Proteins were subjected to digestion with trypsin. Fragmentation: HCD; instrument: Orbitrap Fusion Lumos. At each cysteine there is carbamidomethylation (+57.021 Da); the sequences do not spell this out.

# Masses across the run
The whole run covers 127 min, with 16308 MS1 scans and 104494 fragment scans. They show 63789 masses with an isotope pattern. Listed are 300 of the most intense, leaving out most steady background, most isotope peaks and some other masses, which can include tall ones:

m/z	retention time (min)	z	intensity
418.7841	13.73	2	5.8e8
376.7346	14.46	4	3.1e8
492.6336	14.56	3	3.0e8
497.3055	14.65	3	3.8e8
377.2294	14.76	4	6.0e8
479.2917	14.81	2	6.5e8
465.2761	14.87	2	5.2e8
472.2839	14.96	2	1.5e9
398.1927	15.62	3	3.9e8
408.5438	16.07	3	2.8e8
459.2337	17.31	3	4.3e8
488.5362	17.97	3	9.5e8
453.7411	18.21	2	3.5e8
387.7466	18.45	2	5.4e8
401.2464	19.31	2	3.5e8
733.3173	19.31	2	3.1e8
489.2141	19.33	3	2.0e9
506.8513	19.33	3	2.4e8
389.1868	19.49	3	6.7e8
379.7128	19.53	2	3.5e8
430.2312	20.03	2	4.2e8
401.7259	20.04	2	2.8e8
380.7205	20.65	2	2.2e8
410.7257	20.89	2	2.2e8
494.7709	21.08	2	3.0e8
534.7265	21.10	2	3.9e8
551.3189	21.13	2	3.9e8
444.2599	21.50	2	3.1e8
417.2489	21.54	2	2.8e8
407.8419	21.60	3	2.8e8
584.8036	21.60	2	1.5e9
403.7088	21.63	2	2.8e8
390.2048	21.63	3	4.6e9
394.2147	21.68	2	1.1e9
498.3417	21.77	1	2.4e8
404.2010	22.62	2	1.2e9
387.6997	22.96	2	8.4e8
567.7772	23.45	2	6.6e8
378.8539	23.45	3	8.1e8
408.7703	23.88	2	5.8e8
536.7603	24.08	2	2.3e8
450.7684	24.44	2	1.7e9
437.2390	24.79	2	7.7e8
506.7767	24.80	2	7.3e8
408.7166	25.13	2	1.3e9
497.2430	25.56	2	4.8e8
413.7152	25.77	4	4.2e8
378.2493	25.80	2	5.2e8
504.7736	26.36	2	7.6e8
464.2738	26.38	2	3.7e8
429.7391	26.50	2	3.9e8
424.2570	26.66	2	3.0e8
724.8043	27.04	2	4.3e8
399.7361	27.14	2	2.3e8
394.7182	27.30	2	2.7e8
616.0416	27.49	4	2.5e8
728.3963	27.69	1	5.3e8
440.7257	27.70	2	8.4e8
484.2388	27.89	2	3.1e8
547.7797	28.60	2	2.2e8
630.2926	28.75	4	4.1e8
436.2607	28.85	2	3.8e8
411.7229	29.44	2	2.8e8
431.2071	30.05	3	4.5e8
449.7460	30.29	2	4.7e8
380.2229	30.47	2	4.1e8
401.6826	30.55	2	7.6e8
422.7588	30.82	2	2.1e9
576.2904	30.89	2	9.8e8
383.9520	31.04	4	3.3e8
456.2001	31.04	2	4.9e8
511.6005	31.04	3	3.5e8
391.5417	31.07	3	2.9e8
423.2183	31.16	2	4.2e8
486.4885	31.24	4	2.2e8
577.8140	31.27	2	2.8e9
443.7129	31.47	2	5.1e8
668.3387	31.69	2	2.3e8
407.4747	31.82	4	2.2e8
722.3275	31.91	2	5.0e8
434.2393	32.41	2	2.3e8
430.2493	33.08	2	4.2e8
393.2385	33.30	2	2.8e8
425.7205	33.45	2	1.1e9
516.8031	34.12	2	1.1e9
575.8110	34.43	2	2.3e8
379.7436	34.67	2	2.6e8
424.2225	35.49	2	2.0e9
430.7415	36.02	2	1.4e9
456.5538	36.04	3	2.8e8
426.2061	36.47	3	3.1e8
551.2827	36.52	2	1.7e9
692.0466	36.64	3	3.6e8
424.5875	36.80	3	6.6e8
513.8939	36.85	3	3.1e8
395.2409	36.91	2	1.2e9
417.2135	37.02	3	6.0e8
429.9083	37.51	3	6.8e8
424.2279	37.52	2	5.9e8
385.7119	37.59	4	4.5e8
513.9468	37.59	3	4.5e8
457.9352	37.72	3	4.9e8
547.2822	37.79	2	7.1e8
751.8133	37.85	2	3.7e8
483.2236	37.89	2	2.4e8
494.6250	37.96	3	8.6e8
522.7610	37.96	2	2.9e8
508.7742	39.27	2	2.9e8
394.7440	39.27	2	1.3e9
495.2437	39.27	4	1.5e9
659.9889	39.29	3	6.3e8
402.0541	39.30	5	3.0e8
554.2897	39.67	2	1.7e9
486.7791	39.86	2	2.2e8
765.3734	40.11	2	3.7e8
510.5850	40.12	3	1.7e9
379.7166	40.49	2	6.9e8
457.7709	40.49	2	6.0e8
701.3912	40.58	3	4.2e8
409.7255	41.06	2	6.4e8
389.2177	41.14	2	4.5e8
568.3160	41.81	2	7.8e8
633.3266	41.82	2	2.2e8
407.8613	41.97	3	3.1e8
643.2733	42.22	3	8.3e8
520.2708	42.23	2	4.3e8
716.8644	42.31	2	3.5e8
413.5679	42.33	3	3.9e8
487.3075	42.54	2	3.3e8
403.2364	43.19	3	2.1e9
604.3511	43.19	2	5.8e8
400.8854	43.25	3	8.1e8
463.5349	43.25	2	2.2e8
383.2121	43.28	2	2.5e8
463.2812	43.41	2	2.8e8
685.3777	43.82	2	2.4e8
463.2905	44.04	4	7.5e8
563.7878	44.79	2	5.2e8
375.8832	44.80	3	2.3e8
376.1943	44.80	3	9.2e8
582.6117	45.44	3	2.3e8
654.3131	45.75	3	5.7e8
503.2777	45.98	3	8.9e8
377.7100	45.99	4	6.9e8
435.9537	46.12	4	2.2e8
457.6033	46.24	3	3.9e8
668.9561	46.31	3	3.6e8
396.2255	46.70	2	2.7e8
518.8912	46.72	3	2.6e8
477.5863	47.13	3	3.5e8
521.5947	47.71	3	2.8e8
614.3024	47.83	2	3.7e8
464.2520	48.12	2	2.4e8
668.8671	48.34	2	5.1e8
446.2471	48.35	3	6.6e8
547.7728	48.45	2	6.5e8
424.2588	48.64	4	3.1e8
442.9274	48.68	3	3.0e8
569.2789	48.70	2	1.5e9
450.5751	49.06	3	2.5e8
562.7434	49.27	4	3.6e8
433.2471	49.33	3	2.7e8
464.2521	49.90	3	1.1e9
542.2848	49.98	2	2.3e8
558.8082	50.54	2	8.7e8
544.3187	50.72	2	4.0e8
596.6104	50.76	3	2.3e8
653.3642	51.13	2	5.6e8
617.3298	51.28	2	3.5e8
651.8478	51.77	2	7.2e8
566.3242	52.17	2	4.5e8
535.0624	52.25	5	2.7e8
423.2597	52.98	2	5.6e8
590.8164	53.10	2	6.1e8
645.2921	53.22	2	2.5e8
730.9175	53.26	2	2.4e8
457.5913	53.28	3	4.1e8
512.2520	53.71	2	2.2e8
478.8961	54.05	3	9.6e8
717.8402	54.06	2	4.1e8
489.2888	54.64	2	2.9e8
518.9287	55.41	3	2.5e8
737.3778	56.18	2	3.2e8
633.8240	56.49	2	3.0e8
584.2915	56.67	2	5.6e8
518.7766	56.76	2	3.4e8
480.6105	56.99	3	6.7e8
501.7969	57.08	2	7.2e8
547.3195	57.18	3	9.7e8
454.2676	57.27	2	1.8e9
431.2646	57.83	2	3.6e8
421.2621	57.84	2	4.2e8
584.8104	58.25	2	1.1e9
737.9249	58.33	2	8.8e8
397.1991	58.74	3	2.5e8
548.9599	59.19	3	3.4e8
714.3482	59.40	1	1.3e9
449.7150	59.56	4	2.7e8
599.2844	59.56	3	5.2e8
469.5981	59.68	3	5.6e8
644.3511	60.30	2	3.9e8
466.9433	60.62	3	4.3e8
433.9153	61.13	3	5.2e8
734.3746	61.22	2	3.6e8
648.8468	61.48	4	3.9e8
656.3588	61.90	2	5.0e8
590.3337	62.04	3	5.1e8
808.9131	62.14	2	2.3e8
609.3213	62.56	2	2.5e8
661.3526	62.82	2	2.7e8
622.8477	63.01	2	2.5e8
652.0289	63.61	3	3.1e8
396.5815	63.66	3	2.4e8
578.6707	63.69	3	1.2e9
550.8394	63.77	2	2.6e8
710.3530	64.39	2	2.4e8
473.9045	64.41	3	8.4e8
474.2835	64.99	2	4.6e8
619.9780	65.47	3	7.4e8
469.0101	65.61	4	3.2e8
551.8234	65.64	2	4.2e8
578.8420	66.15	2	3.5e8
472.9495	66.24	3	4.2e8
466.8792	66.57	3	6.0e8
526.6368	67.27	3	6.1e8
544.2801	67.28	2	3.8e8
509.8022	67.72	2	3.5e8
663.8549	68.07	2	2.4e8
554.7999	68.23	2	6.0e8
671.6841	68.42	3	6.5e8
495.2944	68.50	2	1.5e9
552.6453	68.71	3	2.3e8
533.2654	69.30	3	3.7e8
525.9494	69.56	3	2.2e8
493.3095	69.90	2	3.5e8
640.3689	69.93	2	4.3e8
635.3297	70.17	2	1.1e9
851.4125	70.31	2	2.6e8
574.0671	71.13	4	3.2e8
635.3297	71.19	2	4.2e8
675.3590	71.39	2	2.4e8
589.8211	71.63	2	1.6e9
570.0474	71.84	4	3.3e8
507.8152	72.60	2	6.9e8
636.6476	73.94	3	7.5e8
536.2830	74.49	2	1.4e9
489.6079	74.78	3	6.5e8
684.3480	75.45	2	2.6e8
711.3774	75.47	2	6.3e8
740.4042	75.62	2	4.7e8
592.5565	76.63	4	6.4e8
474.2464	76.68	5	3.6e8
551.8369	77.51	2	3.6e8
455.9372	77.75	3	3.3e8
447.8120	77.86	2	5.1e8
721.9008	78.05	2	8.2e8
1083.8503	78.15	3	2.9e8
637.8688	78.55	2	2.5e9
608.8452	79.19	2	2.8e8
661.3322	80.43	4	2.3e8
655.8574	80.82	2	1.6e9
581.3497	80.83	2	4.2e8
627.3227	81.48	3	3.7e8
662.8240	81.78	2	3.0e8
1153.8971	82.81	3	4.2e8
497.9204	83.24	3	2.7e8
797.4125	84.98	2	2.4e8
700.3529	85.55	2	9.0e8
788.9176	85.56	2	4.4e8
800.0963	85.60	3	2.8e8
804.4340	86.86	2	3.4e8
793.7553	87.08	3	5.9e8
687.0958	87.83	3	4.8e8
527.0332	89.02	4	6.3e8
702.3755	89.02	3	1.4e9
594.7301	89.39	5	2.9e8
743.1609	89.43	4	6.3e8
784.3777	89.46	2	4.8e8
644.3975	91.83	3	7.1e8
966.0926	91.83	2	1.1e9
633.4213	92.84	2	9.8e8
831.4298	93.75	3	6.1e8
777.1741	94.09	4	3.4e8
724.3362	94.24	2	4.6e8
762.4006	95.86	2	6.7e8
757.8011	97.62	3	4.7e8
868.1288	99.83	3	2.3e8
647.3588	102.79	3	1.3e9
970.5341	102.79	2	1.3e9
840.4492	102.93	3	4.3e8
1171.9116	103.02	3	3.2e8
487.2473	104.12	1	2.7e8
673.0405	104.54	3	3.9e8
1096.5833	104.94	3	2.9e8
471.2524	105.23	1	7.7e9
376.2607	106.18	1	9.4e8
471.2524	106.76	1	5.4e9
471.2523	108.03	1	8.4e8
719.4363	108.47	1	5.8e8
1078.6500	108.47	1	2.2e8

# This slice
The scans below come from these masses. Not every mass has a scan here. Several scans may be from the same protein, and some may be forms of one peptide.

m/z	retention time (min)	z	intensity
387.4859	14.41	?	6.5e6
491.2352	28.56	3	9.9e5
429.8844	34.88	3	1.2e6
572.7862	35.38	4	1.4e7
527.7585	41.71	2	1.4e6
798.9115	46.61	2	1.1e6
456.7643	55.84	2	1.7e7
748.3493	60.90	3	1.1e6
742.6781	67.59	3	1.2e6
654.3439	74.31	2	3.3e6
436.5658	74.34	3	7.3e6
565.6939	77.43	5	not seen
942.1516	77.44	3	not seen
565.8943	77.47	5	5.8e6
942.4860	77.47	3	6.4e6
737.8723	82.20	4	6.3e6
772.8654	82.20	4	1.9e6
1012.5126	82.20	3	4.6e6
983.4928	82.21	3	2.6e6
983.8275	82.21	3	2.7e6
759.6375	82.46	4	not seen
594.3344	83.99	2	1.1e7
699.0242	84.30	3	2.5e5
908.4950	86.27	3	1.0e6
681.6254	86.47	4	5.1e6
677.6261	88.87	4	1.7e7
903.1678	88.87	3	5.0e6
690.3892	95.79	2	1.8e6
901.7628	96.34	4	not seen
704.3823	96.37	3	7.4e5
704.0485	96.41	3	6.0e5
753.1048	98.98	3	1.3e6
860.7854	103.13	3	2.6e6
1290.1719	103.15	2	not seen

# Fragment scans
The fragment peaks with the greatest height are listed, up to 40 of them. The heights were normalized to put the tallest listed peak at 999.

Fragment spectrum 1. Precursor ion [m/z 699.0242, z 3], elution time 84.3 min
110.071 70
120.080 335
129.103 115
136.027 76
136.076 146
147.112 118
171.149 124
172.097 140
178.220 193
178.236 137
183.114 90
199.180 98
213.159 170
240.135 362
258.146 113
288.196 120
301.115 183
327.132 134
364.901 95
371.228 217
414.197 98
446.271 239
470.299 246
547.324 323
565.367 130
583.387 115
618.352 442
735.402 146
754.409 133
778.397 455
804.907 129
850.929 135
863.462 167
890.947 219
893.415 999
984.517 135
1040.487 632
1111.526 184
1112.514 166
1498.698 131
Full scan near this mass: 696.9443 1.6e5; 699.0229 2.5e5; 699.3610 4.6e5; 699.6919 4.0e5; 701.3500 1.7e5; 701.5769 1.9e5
Possible peptides:
#1 GTVIVLGAGDTAFDCATSALR	0.99
Fragment annotation: 120.080 imm F; 213.159 internal VI; 240.135 b3-H2O+; 258.146 b3+; 301.115 internal GAGD; 371.228 b4+; 446.271 y4+; 470.299 b5+; 547.324 y5+; 565.367 b6-H2O+; 583.387 b6+; 618.352 y6+; 778.397 y7+; 893.415 y8+; 984.517 b11+; 1040.487 y9+; 1111.526 y10+

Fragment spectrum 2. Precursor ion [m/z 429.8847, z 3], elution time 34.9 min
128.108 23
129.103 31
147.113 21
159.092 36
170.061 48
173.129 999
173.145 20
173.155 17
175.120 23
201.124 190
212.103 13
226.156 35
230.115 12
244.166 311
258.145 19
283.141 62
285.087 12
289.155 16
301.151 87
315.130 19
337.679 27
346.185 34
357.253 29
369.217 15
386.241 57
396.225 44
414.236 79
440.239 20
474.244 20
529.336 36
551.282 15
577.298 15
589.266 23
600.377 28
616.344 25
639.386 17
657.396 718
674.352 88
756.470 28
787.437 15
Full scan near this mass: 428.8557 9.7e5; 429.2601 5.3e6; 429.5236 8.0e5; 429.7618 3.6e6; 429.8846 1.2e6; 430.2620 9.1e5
Possible peptides:
#1 WDAQLPHQHR	0.90
Fragment annotation: 159.092 imm W; 175.120 y1+; 289.155 y4++; 337.679 y5++; 440.239 y3+; 551.282 y9++; 577.298 y4+; 674.352 y5+; 787.437 y6+

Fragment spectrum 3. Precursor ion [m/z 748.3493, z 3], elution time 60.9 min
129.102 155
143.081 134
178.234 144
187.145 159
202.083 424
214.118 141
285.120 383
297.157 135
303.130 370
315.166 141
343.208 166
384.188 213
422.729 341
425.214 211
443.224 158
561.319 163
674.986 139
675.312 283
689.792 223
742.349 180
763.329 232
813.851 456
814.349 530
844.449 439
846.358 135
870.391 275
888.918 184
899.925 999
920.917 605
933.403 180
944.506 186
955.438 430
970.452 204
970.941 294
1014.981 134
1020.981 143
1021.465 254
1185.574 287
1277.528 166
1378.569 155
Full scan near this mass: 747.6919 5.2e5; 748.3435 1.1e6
Possible peptides:
#1 SNTVTITFTTDQSGDHM(+15.99)GWK selected as M+1	0.90
Fragment annotation: 129.102 y1-H2O+; 202.083 b2+; 285.120 b3-H2O+; 297.157 internal NTV-H2O; 303.130 b3+; 315.166 internal NTV; 384.188 b4-H2O+; 689.792 y12++; 763.329 y13++; 813.851 y14++; 814.349 y14++ M+1; 846.358 y7+; 870.391 y15++; 888.918 y16-CH4SO++; 920.917 y16++; 933.403 y8+; 970.452 y17++; 1020.981 y18++; 1277.528 y11+; 1378.569 y12+

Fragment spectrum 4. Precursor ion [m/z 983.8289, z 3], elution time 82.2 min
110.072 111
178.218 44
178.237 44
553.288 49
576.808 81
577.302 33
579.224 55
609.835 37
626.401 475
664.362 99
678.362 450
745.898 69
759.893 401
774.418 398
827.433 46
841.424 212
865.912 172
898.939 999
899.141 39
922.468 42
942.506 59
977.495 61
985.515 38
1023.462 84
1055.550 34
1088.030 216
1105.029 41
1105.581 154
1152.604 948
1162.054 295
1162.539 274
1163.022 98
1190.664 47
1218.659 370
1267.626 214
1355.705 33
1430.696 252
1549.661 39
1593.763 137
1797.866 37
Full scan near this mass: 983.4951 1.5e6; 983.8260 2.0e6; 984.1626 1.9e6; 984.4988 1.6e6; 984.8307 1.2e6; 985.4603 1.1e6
Possible peptides:
#1 FILREDPAYLHYYDPAGGEDPLGAIR selected as M+1	0.90
Fragment annotation: 110.072 imm H; 553.288 b9++; 576.808 y12++; 579.224 internal HYYD; 609.835 b10++; 626.401 y6+; 678.362 b11++; 759.893 b12++; 774.418 b6+; 841.424 b13++; 865.912 y16++; 898.939 b14++; 942.506 b8+; 977.495 precursor-H2O+++; 1055.550 y11+; 1088.030 y20++; 1105.581 b9+; 1152.604 y12+; 1162.054 b20++; 1190.664 a10+; 1218.659 b10+; 1267.626 y13+; 1355.705 b11+; 1430.696 y14+; 1593.763 y15+

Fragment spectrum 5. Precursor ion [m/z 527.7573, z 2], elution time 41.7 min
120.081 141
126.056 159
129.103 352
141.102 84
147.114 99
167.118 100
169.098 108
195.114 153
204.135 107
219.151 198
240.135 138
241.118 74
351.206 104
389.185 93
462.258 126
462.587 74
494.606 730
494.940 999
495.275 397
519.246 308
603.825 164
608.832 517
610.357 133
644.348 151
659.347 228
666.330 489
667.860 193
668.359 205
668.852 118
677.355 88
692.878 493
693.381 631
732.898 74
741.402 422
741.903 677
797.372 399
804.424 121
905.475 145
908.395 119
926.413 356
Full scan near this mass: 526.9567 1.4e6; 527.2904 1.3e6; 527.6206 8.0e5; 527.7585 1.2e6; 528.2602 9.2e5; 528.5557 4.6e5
Possible peptides:
#1 KEMPSMFGK	0.99
Fragment annotation: 120.081 imm F; 129.103 y1-H2O+; 147.114 y1+; 204.135 y2+; 240.135 b2-H2O+; 241.118 b2-NH3+; 351.206 y3+; 389.185 b3+; 519.246 precursor-NH3++; 666.330 y6+; 797.372 y7+; 908.395 b8+; 926.413 y8+

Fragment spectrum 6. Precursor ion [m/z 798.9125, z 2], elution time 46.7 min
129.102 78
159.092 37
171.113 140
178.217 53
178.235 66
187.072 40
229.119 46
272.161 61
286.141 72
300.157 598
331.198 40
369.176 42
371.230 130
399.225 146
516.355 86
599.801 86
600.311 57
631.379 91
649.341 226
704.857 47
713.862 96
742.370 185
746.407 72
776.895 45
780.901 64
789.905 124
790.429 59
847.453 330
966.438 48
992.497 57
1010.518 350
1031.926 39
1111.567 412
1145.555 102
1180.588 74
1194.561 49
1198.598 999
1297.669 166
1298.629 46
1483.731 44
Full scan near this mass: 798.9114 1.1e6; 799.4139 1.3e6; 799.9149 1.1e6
Possible peptides:
#1 LGEVSTYTDDLQKK	0.99
Fragment annotation: 129.102 y1-H2O+; 171.113 b2+; 187.072 internal GE; 229.119 internal EV; 272.161 a3+; 286.141 internal GEV; 300.157 b3+; 371.230 a4+; 399.225 b4+; 516.355 y4+; 599.801 y10++; 631.379 y5+; 649.341 y11++; 704.857 y12-H2O++; 713.862 y12++; 742.370 y13++; 746.407 y6+; 789.905 precursor-H2O++; 847.453 y7+; 966.438 b9+; 1010.518 y8+; 1111.567 y9+; 1180.588 y10-H2O+; 1194.561 b11+; 1198.598 y10+; 1297.669 y11+; 1483.731 y13+

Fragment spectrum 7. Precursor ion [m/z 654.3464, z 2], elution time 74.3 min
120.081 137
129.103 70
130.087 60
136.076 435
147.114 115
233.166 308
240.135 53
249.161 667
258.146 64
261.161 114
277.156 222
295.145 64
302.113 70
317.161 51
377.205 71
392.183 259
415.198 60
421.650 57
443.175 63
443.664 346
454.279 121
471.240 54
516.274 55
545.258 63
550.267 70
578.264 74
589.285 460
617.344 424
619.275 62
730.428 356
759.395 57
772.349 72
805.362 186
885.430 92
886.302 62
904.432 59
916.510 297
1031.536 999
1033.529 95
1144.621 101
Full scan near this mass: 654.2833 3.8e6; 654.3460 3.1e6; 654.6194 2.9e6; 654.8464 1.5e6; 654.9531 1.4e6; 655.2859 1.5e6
Possible peptides:
#1 YLDWIYGHIK	0.99
Fragment annotation: 129.103 y1-H2O+; 130.087 y1-NH3+; 136.076 imm Y; 147.114 y1+; 249.161 a2+; 277.156 b2+; 302.113 internal DW; 392.183 b3+; 415.198 internal LDW; 454.279 y4+; 471.240 internal IYGH; 516.274 y8++; 550.267 a4+; 578.264 b4+; 617.344 y5+; 730.428 y6+; 916.510 y7+; 1031.536 y8+; 1144.621 y9+

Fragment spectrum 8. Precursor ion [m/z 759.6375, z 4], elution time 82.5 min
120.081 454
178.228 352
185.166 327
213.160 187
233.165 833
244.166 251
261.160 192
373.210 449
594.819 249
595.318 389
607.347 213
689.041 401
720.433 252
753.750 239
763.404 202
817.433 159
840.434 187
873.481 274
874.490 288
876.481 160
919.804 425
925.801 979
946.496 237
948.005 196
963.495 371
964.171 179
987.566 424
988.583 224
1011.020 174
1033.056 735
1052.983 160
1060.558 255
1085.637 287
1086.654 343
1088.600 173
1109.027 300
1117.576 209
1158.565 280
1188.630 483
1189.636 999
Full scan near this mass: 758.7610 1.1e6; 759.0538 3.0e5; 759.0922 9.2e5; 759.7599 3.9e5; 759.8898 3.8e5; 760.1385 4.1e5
Possible peptides:
#1 FIEQFHNVEEFEARPDDLVIVTYPK	0.90
Fragment annotation: 120.081 imm F; 233.165 a2+; 244.166 y2+; 261.160 b2+; 607.347 y5+; 720.433 y6+; 925.801 y23+++; 946.496 y16++; 963.495 y24+++; 1011.020 y17++; 1060.558 y18++; 1109.027 b18++; 1117.576 y19++; 1158.565 b19++

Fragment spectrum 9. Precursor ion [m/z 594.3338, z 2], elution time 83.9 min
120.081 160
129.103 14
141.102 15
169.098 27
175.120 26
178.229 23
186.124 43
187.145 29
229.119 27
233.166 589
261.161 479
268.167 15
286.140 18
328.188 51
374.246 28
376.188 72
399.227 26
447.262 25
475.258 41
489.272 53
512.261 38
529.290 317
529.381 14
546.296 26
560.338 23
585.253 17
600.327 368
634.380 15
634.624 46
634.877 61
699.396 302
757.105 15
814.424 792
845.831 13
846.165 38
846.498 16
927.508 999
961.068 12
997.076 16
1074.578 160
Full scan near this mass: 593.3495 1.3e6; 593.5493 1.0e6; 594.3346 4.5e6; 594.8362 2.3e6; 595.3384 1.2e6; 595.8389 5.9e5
Possible peptides:
#1 IFIDVAPWAR	0.99
Fragment annotation: 120.081 imm F; 141.102 internal AP-CO; 169.098 internal AP; 175.120 y1+; 229.119 internal ID; 233.166 a2+; 261.161 b2+; 268.167 internal VAP; 286.140 internal DVA; 328.188 internal IDV; 374.246 b3+; 376.188 internal FID; 399.227 internal IDVA; 475.258 internal FIDV; 489.272 b4+; 512.261 y4-NH3+; 529.290 y4+; 600.327 y5+; 699.396 y6+; 814.424 y7+; 927.508 y8+; 1074.578 y9+

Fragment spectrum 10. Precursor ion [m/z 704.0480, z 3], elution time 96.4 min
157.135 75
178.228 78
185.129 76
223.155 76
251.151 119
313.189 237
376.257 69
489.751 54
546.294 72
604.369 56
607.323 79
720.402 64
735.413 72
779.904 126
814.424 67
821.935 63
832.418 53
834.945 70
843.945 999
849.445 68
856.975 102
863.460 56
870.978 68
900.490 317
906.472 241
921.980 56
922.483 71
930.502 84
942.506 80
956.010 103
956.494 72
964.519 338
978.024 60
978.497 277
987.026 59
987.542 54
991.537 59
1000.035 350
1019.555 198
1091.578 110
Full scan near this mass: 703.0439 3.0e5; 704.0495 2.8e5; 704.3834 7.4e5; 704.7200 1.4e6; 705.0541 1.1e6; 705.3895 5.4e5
Possible peptides:
#1 HLQIDIEGLIDQMIDKTK	0.99
Fragment annotation: 223.155 a2+; 251.151 b2+; 376.257 y3+; 489.751 y8++; 546.294 y9++; 604.369 y5+; 607.323 b5+; 720.402 b6+; 735.413 y6+; 832.418 b7-NH3+; 849.445 b7+; 863.460 y7+; 906.472 b8+; 921.980 y16-NH3++; 922.483 y16-NH3++ M+1; 930.502 y16++; 978.024 y17-H2O++; 978.497 y8+; 1019.555 b9+; 1091.578 y9+

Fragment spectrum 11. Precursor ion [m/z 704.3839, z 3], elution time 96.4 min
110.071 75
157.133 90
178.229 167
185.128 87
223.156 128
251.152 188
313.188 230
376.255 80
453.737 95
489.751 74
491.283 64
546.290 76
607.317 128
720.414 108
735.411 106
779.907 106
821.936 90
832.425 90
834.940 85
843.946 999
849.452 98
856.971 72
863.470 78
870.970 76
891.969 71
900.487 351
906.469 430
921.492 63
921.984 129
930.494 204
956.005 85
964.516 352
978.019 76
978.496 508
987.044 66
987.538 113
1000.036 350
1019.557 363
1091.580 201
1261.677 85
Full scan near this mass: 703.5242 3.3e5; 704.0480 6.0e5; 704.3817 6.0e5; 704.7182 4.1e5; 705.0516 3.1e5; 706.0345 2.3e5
Possible peptides:
#1 HLQIDIEGLIDQMIDKTK selected as M+1	0.99
Fragment annotation: 110.071 imm H; 223.156 a2+; 251.152 b2+; 376.255 y3+; 453.737 b8++; 489.751 y8++; 491.283 y4+; 546.290 y9++; 607.317 b5+; 720.414 b6+; 735.411 y6+; 832.425 b7-NH3+; 849.452 b7+; 863.470 y7+; 906.469 b8+; 921.492 y16-H2O++; 921.984 y16-NH3++; 930.494 y16++; 978.019 y17-H2O++; 978.496 y8+; 987.044 y17++; 987.538 y17++ M+1; 1019.557 b9+; 1091.580 y9+; 1261.677 y11+

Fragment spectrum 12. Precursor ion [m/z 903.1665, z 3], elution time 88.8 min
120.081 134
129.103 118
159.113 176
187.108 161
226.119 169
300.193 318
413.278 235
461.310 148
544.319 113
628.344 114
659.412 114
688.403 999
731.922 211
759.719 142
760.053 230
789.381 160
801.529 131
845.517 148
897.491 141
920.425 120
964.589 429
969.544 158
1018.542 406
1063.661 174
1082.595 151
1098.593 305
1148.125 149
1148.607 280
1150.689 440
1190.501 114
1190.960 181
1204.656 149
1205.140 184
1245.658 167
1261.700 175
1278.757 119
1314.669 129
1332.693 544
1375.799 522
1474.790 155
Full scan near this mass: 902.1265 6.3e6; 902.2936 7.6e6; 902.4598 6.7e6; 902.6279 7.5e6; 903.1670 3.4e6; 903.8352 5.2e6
Possible peptides:
#1 SVLLMKPEAEFSPQSVYNLLSVKK	0.99
Fragment annotation: 120.081 imm F; 129.103 y1-H2O+; 159.113 a2+; 187.108 b2+; 226.119 internal PQ; 300.193 b3+; 413.278 b4+; 461.310 y4+; 544.319 b5+; 688.403 y12++; 731.922 y13++; 801.529 y7+; 897.491 precursor-NH3+++; 964.589 y8+; 969.544 b9+; 1018.542 y18++; 1063.661 y9+; 1082.595 y19++; 1098.593 b10+; 1150.689 y10+; 1204.656 y21++; 1245.658 b11+; 1278.757 y11+; 1314.669 b12-H2O+; 1332.693 b12+; 1375.799 y12+

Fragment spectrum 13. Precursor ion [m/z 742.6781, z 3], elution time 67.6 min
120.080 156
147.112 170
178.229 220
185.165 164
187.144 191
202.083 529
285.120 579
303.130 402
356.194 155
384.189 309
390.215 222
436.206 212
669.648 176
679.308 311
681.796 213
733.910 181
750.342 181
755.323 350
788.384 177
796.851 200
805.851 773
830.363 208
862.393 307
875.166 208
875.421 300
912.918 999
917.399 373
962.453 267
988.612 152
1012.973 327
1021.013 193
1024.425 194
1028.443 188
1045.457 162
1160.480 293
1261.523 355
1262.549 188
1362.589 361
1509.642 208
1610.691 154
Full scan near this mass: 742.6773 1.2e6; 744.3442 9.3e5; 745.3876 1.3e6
Possible peptides:
#1 SNTVTITFTTDQSGDHMGWK	0.99
Fragment annotation: 120.080 imm F; 147.112 y1+; 202.083 b2+; 285.120 b3-H2O+; 303.130 b3+; 384.189 b4-H2O+; 390.215 y3+; 681.796 y12++; 755.323 y13++; 796.851 y14-H2O++; 805.851 y14++; 830.363 y7+; 862.393 y15++; 912.918 y16++; 917.399 y8+; 962.453 y17++; 1012.973 y18++; 1028.443 y9-NH3+; 1045.457 y9+; 1160.480 y10+; 1261.523 y11+; 1362.589 y12+; 1509.642 y13+; 1610.691 y14+

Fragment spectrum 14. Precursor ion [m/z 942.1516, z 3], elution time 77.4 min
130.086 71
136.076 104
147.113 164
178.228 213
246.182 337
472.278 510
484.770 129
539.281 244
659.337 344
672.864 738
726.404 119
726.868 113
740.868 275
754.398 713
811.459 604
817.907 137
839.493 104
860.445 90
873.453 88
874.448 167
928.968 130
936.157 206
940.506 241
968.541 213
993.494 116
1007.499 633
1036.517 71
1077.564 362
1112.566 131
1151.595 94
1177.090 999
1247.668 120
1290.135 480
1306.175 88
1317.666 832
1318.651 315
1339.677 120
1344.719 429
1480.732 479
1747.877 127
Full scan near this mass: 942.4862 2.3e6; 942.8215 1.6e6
Possible peptides:
#1 GRHLYVLEFSDYPGIHEPLEPEVK	0.99
Fragment annotation: 130.086 y1-NH3+; 136.076 imm Y; 147.113 y1+; 246.182 y2+; 472.278 y4+; 484.770 b8++; 539.281 y9++; 659.337 b11++; 672.864 y12++; 726.404 b6+; 740.868 b12++; 754.398 y13++; 811.459 y7+; 817.907 b14++; 839.493 b7+; 874.448 b15++; 928.968 y16++; 936.157 precursor-H2O+++; 940.506 y8+; 968.541 b8+; 1007.499 b17++; 1077.564 y9+; 1112.566 b19++; 1177.090 b20++; 1247.668 y11+; 1290.135 b22++; 1306.175 y22++; 1317.666 b11+; 1339.677 b23++; 1344.719 y12+; 1480.732 b12+; 1747.877 b15+

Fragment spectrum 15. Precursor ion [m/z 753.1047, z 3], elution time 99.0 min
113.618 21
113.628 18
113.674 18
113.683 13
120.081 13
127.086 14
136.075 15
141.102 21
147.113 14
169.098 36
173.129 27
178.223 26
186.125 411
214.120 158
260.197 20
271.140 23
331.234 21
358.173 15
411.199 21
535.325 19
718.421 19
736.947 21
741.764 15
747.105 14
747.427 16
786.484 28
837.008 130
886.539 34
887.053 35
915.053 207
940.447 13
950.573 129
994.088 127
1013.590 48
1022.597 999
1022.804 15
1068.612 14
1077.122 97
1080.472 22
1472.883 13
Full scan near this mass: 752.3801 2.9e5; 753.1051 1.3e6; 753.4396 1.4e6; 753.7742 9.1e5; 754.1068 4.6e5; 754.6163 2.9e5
Possible peptides:
#1 NVGSAGVTVVIIRDDLLGFALK	0.99
Fragment annotation: 120.081 imm F; 147.113 y1+; 186.125 a2+; 214.120 b2+; 260.197 y2+; 271.140 b3+; 331.234 y3+; 358.173 b4+; 411.199 b5-H2O+; 535.325 y5+; 736.947 y13++; 747.105 precursor-H2O+++; 747.427 precursor-NH3+++; 786.484 y14++; 837.008 y15++; 886.539 y16++; 915.053 y17++; 950.573 y18++; 994.088 y19++; 1013.590 y20-H2O++; 1022.597 y20++; 1472.883 y13+

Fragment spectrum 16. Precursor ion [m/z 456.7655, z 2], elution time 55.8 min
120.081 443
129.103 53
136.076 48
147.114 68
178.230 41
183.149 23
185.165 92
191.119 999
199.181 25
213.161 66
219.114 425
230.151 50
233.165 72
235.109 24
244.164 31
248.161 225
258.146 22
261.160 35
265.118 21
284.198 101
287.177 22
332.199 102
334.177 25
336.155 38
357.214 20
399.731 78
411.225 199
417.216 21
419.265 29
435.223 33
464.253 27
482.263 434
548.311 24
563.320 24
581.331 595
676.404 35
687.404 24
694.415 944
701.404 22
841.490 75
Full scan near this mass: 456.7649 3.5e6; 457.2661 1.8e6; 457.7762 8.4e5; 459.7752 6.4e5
Possible peptides:
#1 AFLVAYTK	0.99
Fragment annotation: 120.081 imm F; 129.103 y1-H2O+; 136.076 imm Y; 147.114 y1+; 185.165 internal LV-CO; 191.119 a2+; 213.161 internal LV; 219.114 b2+; 230.151 y2-H2O+; 233.165 internal FL-CO; 235.109 internal AY; 248.161 y2+; 261.160 internal FL; 265.118 internal YT; 284.198 internal LVA; 332.199 b3+; 334.177 internal VAY; 336.155 internal AYT; 411.225 y3+; 435.223 internal VAYT; 464.253 y4-H2O+; 482.263 y4+; 563.320 y5-H2O+; 581.331 y5+; 676.404 y6-H2O+; 694.415 y6+; 841.490 y7+

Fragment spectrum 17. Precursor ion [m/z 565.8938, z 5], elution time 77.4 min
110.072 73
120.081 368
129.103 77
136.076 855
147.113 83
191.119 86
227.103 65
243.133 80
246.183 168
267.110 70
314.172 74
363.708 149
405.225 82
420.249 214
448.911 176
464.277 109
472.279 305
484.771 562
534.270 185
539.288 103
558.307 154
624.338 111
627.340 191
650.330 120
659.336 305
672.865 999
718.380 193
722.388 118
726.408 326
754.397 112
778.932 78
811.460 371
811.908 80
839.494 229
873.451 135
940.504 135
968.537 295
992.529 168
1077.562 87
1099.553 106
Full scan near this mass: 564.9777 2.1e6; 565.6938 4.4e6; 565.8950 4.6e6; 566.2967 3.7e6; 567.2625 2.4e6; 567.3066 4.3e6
Possible peptides:
#1 GRHLYVLEFSDYPGIHEPLEPEVK selected as M+1	0.99
Fragment annotation: 110.072 imm H; 120.081 imm F; 129.103 y1-H2O+; 136.076 imm Y; 147.113 y1+; 227.103 internal EP; 243.133 internal LE; 246.183 y2+; 267.110 internal HE; 314.172 b5++; 363.708 b6++; 405.225 internal PGIH; 420.249 b7++; 448.911 y12+++; 464.277 b4+; 472.279 y4+; 484.771 b8++; 534.270 internal PGIHE; 539.288 y9++; 558.307 b9++; 624.338 y11++; 627.340 b5+; 650.330 b11-H2O++; 659.336 b11++; 672.865 y12++; 726.408 b6+; 754.397 y13++; 811.460 y7+; 811.908 y14++; 839.494 b7+; 940.504 y8+; 968.537 b8+; 1077.562 y9+; 1099.553 y19++

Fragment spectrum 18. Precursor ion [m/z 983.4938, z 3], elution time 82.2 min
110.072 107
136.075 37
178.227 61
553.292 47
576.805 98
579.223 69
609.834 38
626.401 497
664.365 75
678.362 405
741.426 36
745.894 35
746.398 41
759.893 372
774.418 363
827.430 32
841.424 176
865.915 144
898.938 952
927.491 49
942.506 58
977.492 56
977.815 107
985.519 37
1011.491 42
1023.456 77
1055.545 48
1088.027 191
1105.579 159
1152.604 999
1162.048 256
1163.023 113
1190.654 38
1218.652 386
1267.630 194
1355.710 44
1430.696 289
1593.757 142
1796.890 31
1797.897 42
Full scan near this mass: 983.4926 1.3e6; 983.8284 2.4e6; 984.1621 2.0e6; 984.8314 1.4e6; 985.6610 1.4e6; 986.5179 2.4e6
Possible peptides:
#1 FILREDPAYLHYYDPAGGEDPLGAIR	0.90
Fragment annotation: 110.072 imm H; 136.075 imm Y; 553.292 b9++; 576.805 y12++; 579.223 internal HYYD; 609.834 b10++; 626.401 y6+; 678.362 b11++; 741.426 y7+; 759.893 b12++; 774.418 b6+; 841.424 b13++; 865.915 y16++; 898.938 b14++; 927.491 y9+; 942.506 b8+; 977.492 precursor-H2O+++; 977.815 precursor-NH3+++; 1011.491 b17++; 1055.545 y11+; 1088.027 y20++; 1105.579 b9+; 1152.604 y12+; 1162.048 b20++; 1190.654 a10+; 1218.652 b10+; 1267.630 y13+; 1355.710 b11+; 1430.696 y14+; 1593.757 y15+; 1796.890 b14+; 1797.897 b14+ M+1

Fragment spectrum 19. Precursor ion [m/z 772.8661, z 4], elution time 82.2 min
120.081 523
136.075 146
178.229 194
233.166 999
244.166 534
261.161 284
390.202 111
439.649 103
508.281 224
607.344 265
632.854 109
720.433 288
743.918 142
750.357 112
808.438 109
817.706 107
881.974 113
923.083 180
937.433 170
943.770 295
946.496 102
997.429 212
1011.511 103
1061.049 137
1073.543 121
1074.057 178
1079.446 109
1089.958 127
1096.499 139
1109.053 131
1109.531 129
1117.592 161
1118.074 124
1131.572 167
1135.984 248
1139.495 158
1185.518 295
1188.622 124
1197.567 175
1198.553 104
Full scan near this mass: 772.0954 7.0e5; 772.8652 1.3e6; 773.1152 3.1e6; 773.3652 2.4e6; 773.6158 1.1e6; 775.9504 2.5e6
Possible peptides:
#1 FIEQFHNVEEFEARPDDLVIVTYPK and an iron(III) ion in place of three protons (+52.911 Da), position not fixed by the fragments	0.40
Fragment annotation: 120.081 imm F; 136.075 imm Y; 233.166 a2+; 244.166 y2+; 261.161 b2+; 390.202 y3-NH3+; 508.281 y4+; 607.344 y5+; 720.433 y6+; 743.918 y13++; 808.438 y14++; 881.974 y15++; 946.496 y16++; 1109.053 y19-NH3++; 1117.592 y19++

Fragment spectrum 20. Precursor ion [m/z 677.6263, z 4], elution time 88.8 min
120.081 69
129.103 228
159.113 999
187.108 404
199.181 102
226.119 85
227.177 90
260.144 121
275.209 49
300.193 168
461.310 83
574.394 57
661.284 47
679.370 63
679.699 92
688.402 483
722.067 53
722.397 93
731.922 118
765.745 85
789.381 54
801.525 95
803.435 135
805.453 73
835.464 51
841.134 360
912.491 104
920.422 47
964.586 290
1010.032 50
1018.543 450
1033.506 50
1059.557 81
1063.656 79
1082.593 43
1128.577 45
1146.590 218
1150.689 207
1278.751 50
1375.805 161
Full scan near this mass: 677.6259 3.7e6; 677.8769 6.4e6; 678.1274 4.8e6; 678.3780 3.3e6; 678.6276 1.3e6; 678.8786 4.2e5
The same neutral mass as scan 12, in a different charge state and at about the same time. The peaks in common include that scan's y9+, y10+, y11+, y12+, y12++, y13++, y18++ and y19++.
Possible peptides:
#1 SVLLMKPEAEFSPQSVYNLLSVKK	0.99
Fragment annotation: 120.081 imm F; 129.103 y1-H2O+; 159.113 a2+; 187.108 b2+; 199.181 internal LL-CO; 226.119 internal PQ; 227.177 internal LL; 260.144 internal MK; 275.209 y2+; 300.193 b3+; 461.310 y4+; 574.394 y5+; 661.284 internal PEAEFS; 679.370 y18+++; 679.699 y18+++ M+1; 688.402 y12++; 722.067 y19+++; 722.397 y19+++ M+1; 731.922 y13++; 765.745 y20+++; 801.525 y7+; 803.435 y21+++; 805.453 y14++; 841.134 y22+++; 964.586 y8+; 1010.032 y18-NH3++; 1018.543 y18++; 1063.656 y9+; 1082.593 y19++; 1150.689 y10+; 1278.751 y11+; 1375.805 y12+

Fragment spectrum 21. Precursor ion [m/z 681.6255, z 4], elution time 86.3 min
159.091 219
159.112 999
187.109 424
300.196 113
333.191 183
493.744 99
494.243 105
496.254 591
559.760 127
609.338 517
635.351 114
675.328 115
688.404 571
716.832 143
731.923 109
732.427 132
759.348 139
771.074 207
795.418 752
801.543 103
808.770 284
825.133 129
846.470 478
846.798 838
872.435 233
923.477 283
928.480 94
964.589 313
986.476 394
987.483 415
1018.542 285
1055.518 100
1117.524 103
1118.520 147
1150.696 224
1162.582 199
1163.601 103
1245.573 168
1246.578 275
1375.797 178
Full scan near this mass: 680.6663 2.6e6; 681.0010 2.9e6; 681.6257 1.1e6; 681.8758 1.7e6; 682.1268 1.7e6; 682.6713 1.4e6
Relative to scan 12, this peptide measures about 16.00 Da heavier. Shared peaks include scan 12's b2+, b3+, y8+, y10+, y12+, y13++ and y18++.
Possible peptides:
#1 SVLLM(+15.99)KPEAEFSPQSVYNLLSVKK	0.90
Fragment annotation: 159.112 a2+; 187.109 b2+; 300.196 b3+; 688.404 b6+; 731.923 y13++; 732.427 y13++ M+1; 771.074 y20+++; 808.770 y21+++; 846.470 y22+++; 846.798 y22+++ M+1; 964.589 y8+; 1018.542 y18++; 1150.696 y10+; 1375.797 y12+

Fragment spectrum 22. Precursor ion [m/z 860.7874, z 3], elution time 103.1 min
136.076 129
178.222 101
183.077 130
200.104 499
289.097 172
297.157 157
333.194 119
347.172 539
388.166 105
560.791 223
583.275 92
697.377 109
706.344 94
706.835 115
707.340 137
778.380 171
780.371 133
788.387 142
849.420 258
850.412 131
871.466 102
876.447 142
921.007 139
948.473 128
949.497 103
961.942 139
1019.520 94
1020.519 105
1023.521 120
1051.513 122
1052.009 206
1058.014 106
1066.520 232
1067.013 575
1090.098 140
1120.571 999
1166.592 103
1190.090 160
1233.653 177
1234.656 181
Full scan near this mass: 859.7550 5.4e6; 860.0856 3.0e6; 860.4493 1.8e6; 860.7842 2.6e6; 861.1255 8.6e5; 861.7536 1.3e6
Possible peptides:
#1 AGCVPVIIADSYVLPFSEVLDWK selected as M+2	0.90
Fragment annotation: 136.076 imm Y; 289.097 b3+; 333.194 y2+; 388.166 b4+; 560.791 y9++; 697.377 b7+; 849.420 y14++; 876.447 y7+; 1023.521 y8+; 1120.571 y9+; 1233.653 y10+; 1234.656 y10+ M+1

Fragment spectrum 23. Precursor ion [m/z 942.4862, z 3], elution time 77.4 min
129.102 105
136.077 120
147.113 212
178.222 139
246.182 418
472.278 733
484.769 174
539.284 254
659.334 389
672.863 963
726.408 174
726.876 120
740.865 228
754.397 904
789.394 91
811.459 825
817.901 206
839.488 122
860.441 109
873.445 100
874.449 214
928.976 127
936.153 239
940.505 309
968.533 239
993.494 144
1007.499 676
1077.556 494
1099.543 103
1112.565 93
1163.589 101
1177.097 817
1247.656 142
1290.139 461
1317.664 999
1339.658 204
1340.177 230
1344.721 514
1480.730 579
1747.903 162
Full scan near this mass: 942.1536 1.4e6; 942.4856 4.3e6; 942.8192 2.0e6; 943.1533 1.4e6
Possible peptides:
#1 GRHLYVLEFSDYPGIHEPLEPEVK selected as M+1	0.99
Fragment annotation: 129.102 y1-H2O+; 136.077 imm Y; 147.113 y1+; 246.182 y2+; 472.278 y4+; 484.769 b8++; 539.284 y9++; 659.334 b11++; 672.863 y12++; 726.408 b6+; 740.865 b12++; 754.397 y13++; 789.394 b13++; 811.459 y7+; 817.901 b14++; 839.488 b7+; 874.449 b15++; 936.153 precursor-H2O+++; 940.505 y8+; 968.533 b8+; 1007.499 b17++; 1077.556 y9+; 1112.565 b19++; 1177.097 b20++; 1247.656 y11+; 1290.139 b22++; 1317.664 b11+; 1339.658 b23++; 1344.721 y12+; 1480.730 b12+; 1747.903 b15+

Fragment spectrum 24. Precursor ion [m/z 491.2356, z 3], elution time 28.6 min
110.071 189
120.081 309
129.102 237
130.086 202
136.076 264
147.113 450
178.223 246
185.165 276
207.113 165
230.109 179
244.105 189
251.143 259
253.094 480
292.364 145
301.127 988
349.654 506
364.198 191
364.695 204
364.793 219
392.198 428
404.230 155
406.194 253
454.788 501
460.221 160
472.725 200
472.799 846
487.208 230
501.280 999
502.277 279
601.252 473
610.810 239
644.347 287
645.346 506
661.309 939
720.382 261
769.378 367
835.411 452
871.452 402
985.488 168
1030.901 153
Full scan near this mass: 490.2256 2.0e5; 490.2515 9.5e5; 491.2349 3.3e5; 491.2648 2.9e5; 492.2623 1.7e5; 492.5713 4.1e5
Possible peptides:
#1 HDPHNPLCPGATR	0.99
Fragment annotation: 110.071 imm H; 244.105 b4++; 251.143 y5++; 253.094 b2+; 301.127 b5++; 349.654 b6++; 404.230 y4+; 406.194 b7++; 487.208 b4+; 501.280 y5+; 601.252 b5+; 661.309 y6+; 871.452 y8+; 985.488 y9+

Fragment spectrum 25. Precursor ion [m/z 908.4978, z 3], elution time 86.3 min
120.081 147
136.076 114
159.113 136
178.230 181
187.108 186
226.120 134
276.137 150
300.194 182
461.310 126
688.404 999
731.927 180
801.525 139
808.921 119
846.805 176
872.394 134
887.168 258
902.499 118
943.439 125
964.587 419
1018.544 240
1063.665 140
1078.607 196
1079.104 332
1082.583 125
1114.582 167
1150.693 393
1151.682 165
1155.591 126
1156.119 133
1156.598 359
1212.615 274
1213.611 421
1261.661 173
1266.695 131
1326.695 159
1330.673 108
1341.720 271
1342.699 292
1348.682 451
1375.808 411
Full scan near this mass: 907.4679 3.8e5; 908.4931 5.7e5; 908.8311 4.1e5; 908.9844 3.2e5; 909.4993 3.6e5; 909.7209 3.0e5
Same neutral mass as scan 21, at another charge and at about the same time. Shared peaks include that scan's b2+, b3+, b6+, y8+, y10+, y12+, y13++ and y18++.
Possible peptides:
#1 SVLLM(+15.99)KPEAEFSPQSVYNLLSVKK	0.99
Fragment annotation: 120.081 imm F; 136.076 imm Y; 159.113 a2+; 187.108 b2+; 226.120 internal PQ; 276.137 internal M(+15.99)K; 300.194 b3+; 461.310 y4+; 688.404 b6+; 731.927 y13++; 801.525 y7+; 887.168 precursor-CH4SO+++; 902.499 precursor-H2O+++; 964.587 y8+; 1018.544 y18++; 1063.665 y9+; 1082.583 y19++; 1114.582 b10+; 1150.693 y10+; 1156.119 y20++; 1261.661 b11+; 1330.673 b12-H2O+; 1348.682 b12+; 1375.808 y12+

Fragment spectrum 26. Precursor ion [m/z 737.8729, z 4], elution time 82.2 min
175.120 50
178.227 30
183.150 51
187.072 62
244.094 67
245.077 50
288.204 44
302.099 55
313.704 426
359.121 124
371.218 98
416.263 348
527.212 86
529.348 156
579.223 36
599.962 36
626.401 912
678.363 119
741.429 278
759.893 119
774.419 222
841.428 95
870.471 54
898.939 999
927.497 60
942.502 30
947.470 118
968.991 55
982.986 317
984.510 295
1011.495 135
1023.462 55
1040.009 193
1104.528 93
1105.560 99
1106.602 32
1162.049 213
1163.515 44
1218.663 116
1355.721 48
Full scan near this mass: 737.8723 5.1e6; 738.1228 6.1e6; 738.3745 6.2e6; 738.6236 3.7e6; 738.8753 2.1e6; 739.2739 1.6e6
The same neutral mass as scan 18, at another charge and at about the same time. The peaks in common include that scan's b12++, b13++, b14++, b17++, b20++, y6+, y7+ and y9+.
Possible peptides:
#1 FILREDPAYLHYYDPAGGEDPLGAIR	0.99
Fragment annotation: 175.120 y1+; 187.072 internal GE; 244.094 internal GGE; 245.077 internal ED; 288.204 y2+; 302.099 internal GED; 313.704 y6++; 359.121 internal GGED; 371.218 y7++; 416.263 y4+; 527.212 internal PAGGED; 529.348 y5+; 579.223 internal HYYD; 626.401 y6+; 678.363 b11++; 741.429 y7+; 759.893 b12++; 774.419 b6+; 841.428 b13++; 870.471 y8+; 898.939 b14++; 927.497 y9+; 942.502 b8+; 947.470 b15++; 982.986 b16++; 984.510 y10+; 1011.495 b17++; 1040.009 b18++; 1104.528 b19++; 1162.049 b20++; 1218.663 b10+; 1355.721 b11+

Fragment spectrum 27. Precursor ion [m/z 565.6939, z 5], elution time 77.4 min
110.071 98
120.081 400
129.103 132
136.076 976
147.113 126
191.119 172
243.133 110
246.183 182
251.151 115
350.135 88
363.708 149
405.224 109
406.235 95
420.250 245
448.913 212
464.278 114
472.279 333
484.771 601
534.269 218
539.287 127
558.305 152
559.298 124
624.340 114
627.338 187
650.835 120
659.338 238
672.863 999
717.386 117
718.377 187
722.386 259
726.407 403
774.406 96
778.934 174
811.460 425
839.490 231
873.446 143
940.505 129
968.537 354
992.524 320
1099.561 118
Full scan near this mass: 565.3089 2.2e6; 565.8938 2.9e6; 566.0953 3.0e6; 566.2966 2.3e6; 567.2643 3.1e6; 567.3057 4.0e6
Same neutral mass as scan 14, at another charge and at about the same time. Shared peaks include that scan's b11++, y1+, y2+, y4+, y7+, y8+, y9++ and y12++.
Possible peptides:
#1 GRHLYVLEFSDYPGIHEPLEPEVK	0.99
Fragment annotation: 110.071 imm H; 120.081 imm F; 129.103 y1-H2O+; 136.076 imm Y; 147.113 y1+; 243.133 internal LE; 246.183 y2+; 251.151 internal HL; 350.135 internal FSD; 363.708 b6++; 405.224 internal PGIH; 406.235 y7++; 420.250 b7++; 448.913 y12+++; 464.278 b4+; 472.279 y4+; 484.771 b8++; 534.269 internal PGIHE; 539.287 y9++; 558.305 b9++; 624.340 y11++; 627.338 b5+; 659.338 b11++; 672.863 y12++; 726.407 b6+; 811.460 y7+; 839.490 b7+; 940.505 y8+; 968.537 b8+; 1099.561 y19++

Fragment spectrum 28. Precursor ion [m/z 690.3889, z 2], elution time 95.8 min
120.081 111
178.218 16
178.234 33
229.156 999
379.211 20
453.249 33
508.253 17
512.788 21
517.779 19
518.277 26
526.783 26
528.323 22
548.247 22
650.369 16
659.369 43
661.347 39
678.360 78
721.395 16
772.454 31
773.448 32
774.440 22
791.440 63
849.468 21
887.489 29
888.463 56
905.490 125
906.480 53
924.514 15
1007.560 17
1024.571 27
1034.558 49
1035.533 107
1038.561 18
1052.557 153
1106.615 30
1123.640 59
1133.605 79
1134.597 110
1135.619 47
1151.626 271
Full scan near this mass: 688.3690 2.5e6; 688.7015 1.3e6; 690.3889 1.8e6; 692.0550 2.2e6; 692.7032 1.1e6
Possible peptides:
#1 QHLEGILNFVPL	0.99
Fragment annotation: 120.081 imm F; 229.156 y2+; 379.211 b3+; 453.249 b8++; 508.253 b4+; 517.779 b9-H2O++; 526.783 b9++; 548.247 b5-NH3+; 650.369 a6+; 678.360 b6+; 791.440 b7+; 888.463 b8-NH3+; 905.490 b8+; 1035.533 b9-NH3+; 1052.557 b9+; 1133.605 b10-H2O+; 1134.597 b10-NH3+; 1151.626 b10+

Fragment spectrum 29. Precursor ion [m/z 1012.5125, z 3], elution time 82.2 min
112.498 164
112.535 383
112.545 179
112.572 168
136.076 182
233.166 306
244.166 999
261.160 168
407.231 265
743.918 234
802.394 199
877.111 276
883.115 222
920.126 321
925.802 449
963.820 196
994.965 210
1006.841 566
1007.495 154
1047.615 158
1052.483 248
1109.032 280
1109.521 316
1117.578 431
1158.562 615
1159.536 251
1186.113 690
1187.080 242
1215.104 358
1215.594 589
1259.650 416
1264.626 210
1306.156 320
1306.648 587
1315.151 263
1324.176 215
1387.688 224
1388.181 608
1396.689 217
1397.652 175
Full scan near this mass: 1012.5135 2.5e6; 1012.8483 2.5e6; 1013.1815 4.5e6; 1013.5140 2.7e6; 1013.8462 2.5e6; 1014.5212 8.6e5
The same neutral mass as scan 8, in a different charge state and at about the same time. The peaks in common include that scan's b2+, b18++, b19++, y2+, y19++ and y23+++.
Possible peptides:
#1 FIEQFHNVEEFEARPDDLVIVTYPK	0.99
Fragment annotation: 136.076 imm Y; 233.166 a2+; 244.166 y2+; 261.160 b2+; 407.231 y3+; 743.918 y13++; 802.394 b6+; 925.802 y23+++; 994.965 b16++; 1006.841 precursor-NH3+++; 1047.615 y9+; 1052.483 b17++; 1109.032 b18++; 1117.578 y19++; 1158.562 b19++; 1186.113 y20++; 1215.104 b20++; 1259.650 y21++; 1264.626 b21++; 1306.156 b22-H2O++; 1306.648 b22-NH3++; 1315.151 b22++; 1387.688 b23-H2O++; 1388.181 y23++; 1396.689 b23++

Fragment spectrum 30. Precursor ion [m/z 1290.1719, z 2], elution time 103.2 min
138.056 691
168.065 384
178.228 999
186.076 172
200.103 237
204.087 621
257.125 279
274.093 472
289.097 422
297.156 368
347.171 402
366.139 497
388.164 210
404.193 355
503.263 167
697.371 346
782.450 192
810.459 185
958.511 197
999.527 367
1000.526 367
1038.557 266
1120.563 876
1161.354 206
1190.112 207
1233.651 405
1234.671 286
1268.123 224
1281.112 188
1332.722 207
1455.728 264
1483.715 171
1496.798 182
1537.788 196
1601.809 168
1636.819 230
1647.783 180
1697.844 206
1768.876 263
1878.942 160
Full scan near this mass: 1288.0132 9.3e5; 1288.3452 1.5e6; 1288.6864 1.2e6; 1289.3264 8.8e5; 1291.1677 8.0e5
Possible peptides:
#1 AGCVPVIIADSYVLPFSEVLDWK selected as M+1	0.90
Fragment annotation: 289.097 b3+; 388.164 b4+; 697.371 b7+; 810.459 b8+; 1038.557 y18-H2O++; 1120.563 y9+; 1233.651 y10+; 1332.722 y11+; 1697.844 y14+; 1768.876 y15+

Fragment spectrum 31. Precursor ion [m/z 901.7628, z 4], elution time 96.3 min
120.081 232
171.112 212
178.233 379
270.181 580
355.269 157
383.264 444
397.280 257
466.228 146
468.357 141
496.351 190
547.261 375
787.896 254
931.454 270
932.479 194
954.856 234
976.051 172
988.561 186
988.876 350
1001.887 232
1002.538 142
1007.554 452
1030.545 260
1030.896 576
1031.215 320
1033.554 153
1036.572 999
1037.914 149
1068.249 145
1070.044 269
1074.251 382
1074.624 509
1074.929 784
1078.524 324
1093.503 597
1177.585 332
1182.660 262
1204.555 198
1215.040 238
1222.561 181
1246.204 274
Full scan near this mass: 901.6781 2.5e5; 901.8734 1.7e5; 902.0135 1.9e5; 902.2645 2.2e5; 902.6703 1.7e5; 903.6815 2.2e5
Possible peptides:
#1 VAVLISGTGSNLQALIDSTREPSSLAHIVIVISNK selected as M+1	0.90
Fragment annotation: 171.112 b2+; 270.181 b3+; 355.269 a4+; 383.264 b4+; 397.280 internal AVLI; 468.357 a5+; 496.351 b5+; 954.856 y27+++; 976.051 y18++; 988.561 y28+++; 1007.554 y29+++; 1033.554 y19++; 1036.572 y30+++; 1074.251 y31+++; 1246.204 y23++

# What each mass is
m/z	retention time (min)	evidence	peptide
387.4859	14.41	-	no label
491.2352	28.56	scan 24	HDPHNPLCPGATR
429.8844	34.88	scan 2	WDAQLPHQHR
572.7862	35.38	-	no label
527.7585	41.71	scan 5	KEMPSMFGK
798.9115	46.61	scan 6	LGEVSTYTDDLQKK
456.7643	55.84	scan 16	AFLVAYTK
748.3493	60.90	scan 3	SNTVTITFTTDQSGDHM(+15.99)GWK selected as M+1
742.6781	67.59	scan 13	SNTVTITFTTDQSGDHMGWK
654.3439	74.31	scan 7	YLDWIYGHIK
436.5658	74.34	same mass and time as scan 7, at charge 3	YLDWIYGHIK
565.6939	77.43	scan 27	GRHLYVLEFSDYPGIHEPLEPEVK
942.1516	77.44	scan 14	GRHLYVLEFSDYPGIHEPLEPEVK
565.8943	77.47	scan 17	GRHLYVLEFSDYPGIHEPLEPEVK selected as M+1
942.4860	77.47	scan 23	GRHLYVLEFSDYPGIHEPLEPEVK selected as M+1
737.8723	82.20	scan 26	FILREDPAYLHYYDPAGGEDPLGAIR
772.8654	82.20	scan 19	FIEQFHNVEEFEARPDDLVIVTYPK with an iron(III) ion in place of three protons (+52.911 Da) (unlocalised) (only a guess)
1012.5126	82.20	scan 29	FIEQFHNVEEFEARPDDLVIVTYPK
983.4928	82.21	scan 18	FILREDPAYLHYYDPAGGEDPLGAIR
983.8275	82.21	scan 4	FILREDPAYLHYYDPAGGEDPLGAIR selected as M+1
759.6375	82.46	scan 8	FIEQFHNVEEFEARPDDLVIVTYPK
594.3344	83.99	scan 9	IFIDVAPWAR
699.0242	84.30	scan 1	GTVIVLGAGDTAFDCATSALR
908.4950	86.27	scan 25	SVLLM(+15.99)KPEAEFSPQSVYNLLSVKK
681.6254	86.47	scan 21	SVLLM(+15.99)KPEAEFSPQSVYNLLSVKK
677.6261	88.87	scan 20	SVLLMKPEAEFSPQSVYNLLSVKK
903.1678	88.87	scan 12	SVLLMKPEAEFSPQSVYNLLSVKK
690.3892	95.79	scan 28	QHLEGILNFVPL
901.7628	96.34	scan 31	VAVLISGTGSNLQALIDSTREPSSLAHIVIVISNK selected as M+1
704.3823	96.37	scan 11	HLQIDIEGLIDQMIDKTK selected as M+1
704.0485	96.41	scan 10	HLQIDIEGLIDQMIDKTK
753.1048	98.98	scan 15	NVGSAGVTVVIIRDDLLGFALK
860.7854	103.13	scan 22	AGCVPVIIADSYVLPFSEVLDWK selected as M+2
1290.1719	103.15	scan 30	AGCVPVIIADSYVLPFSEVLDWK selected as M+1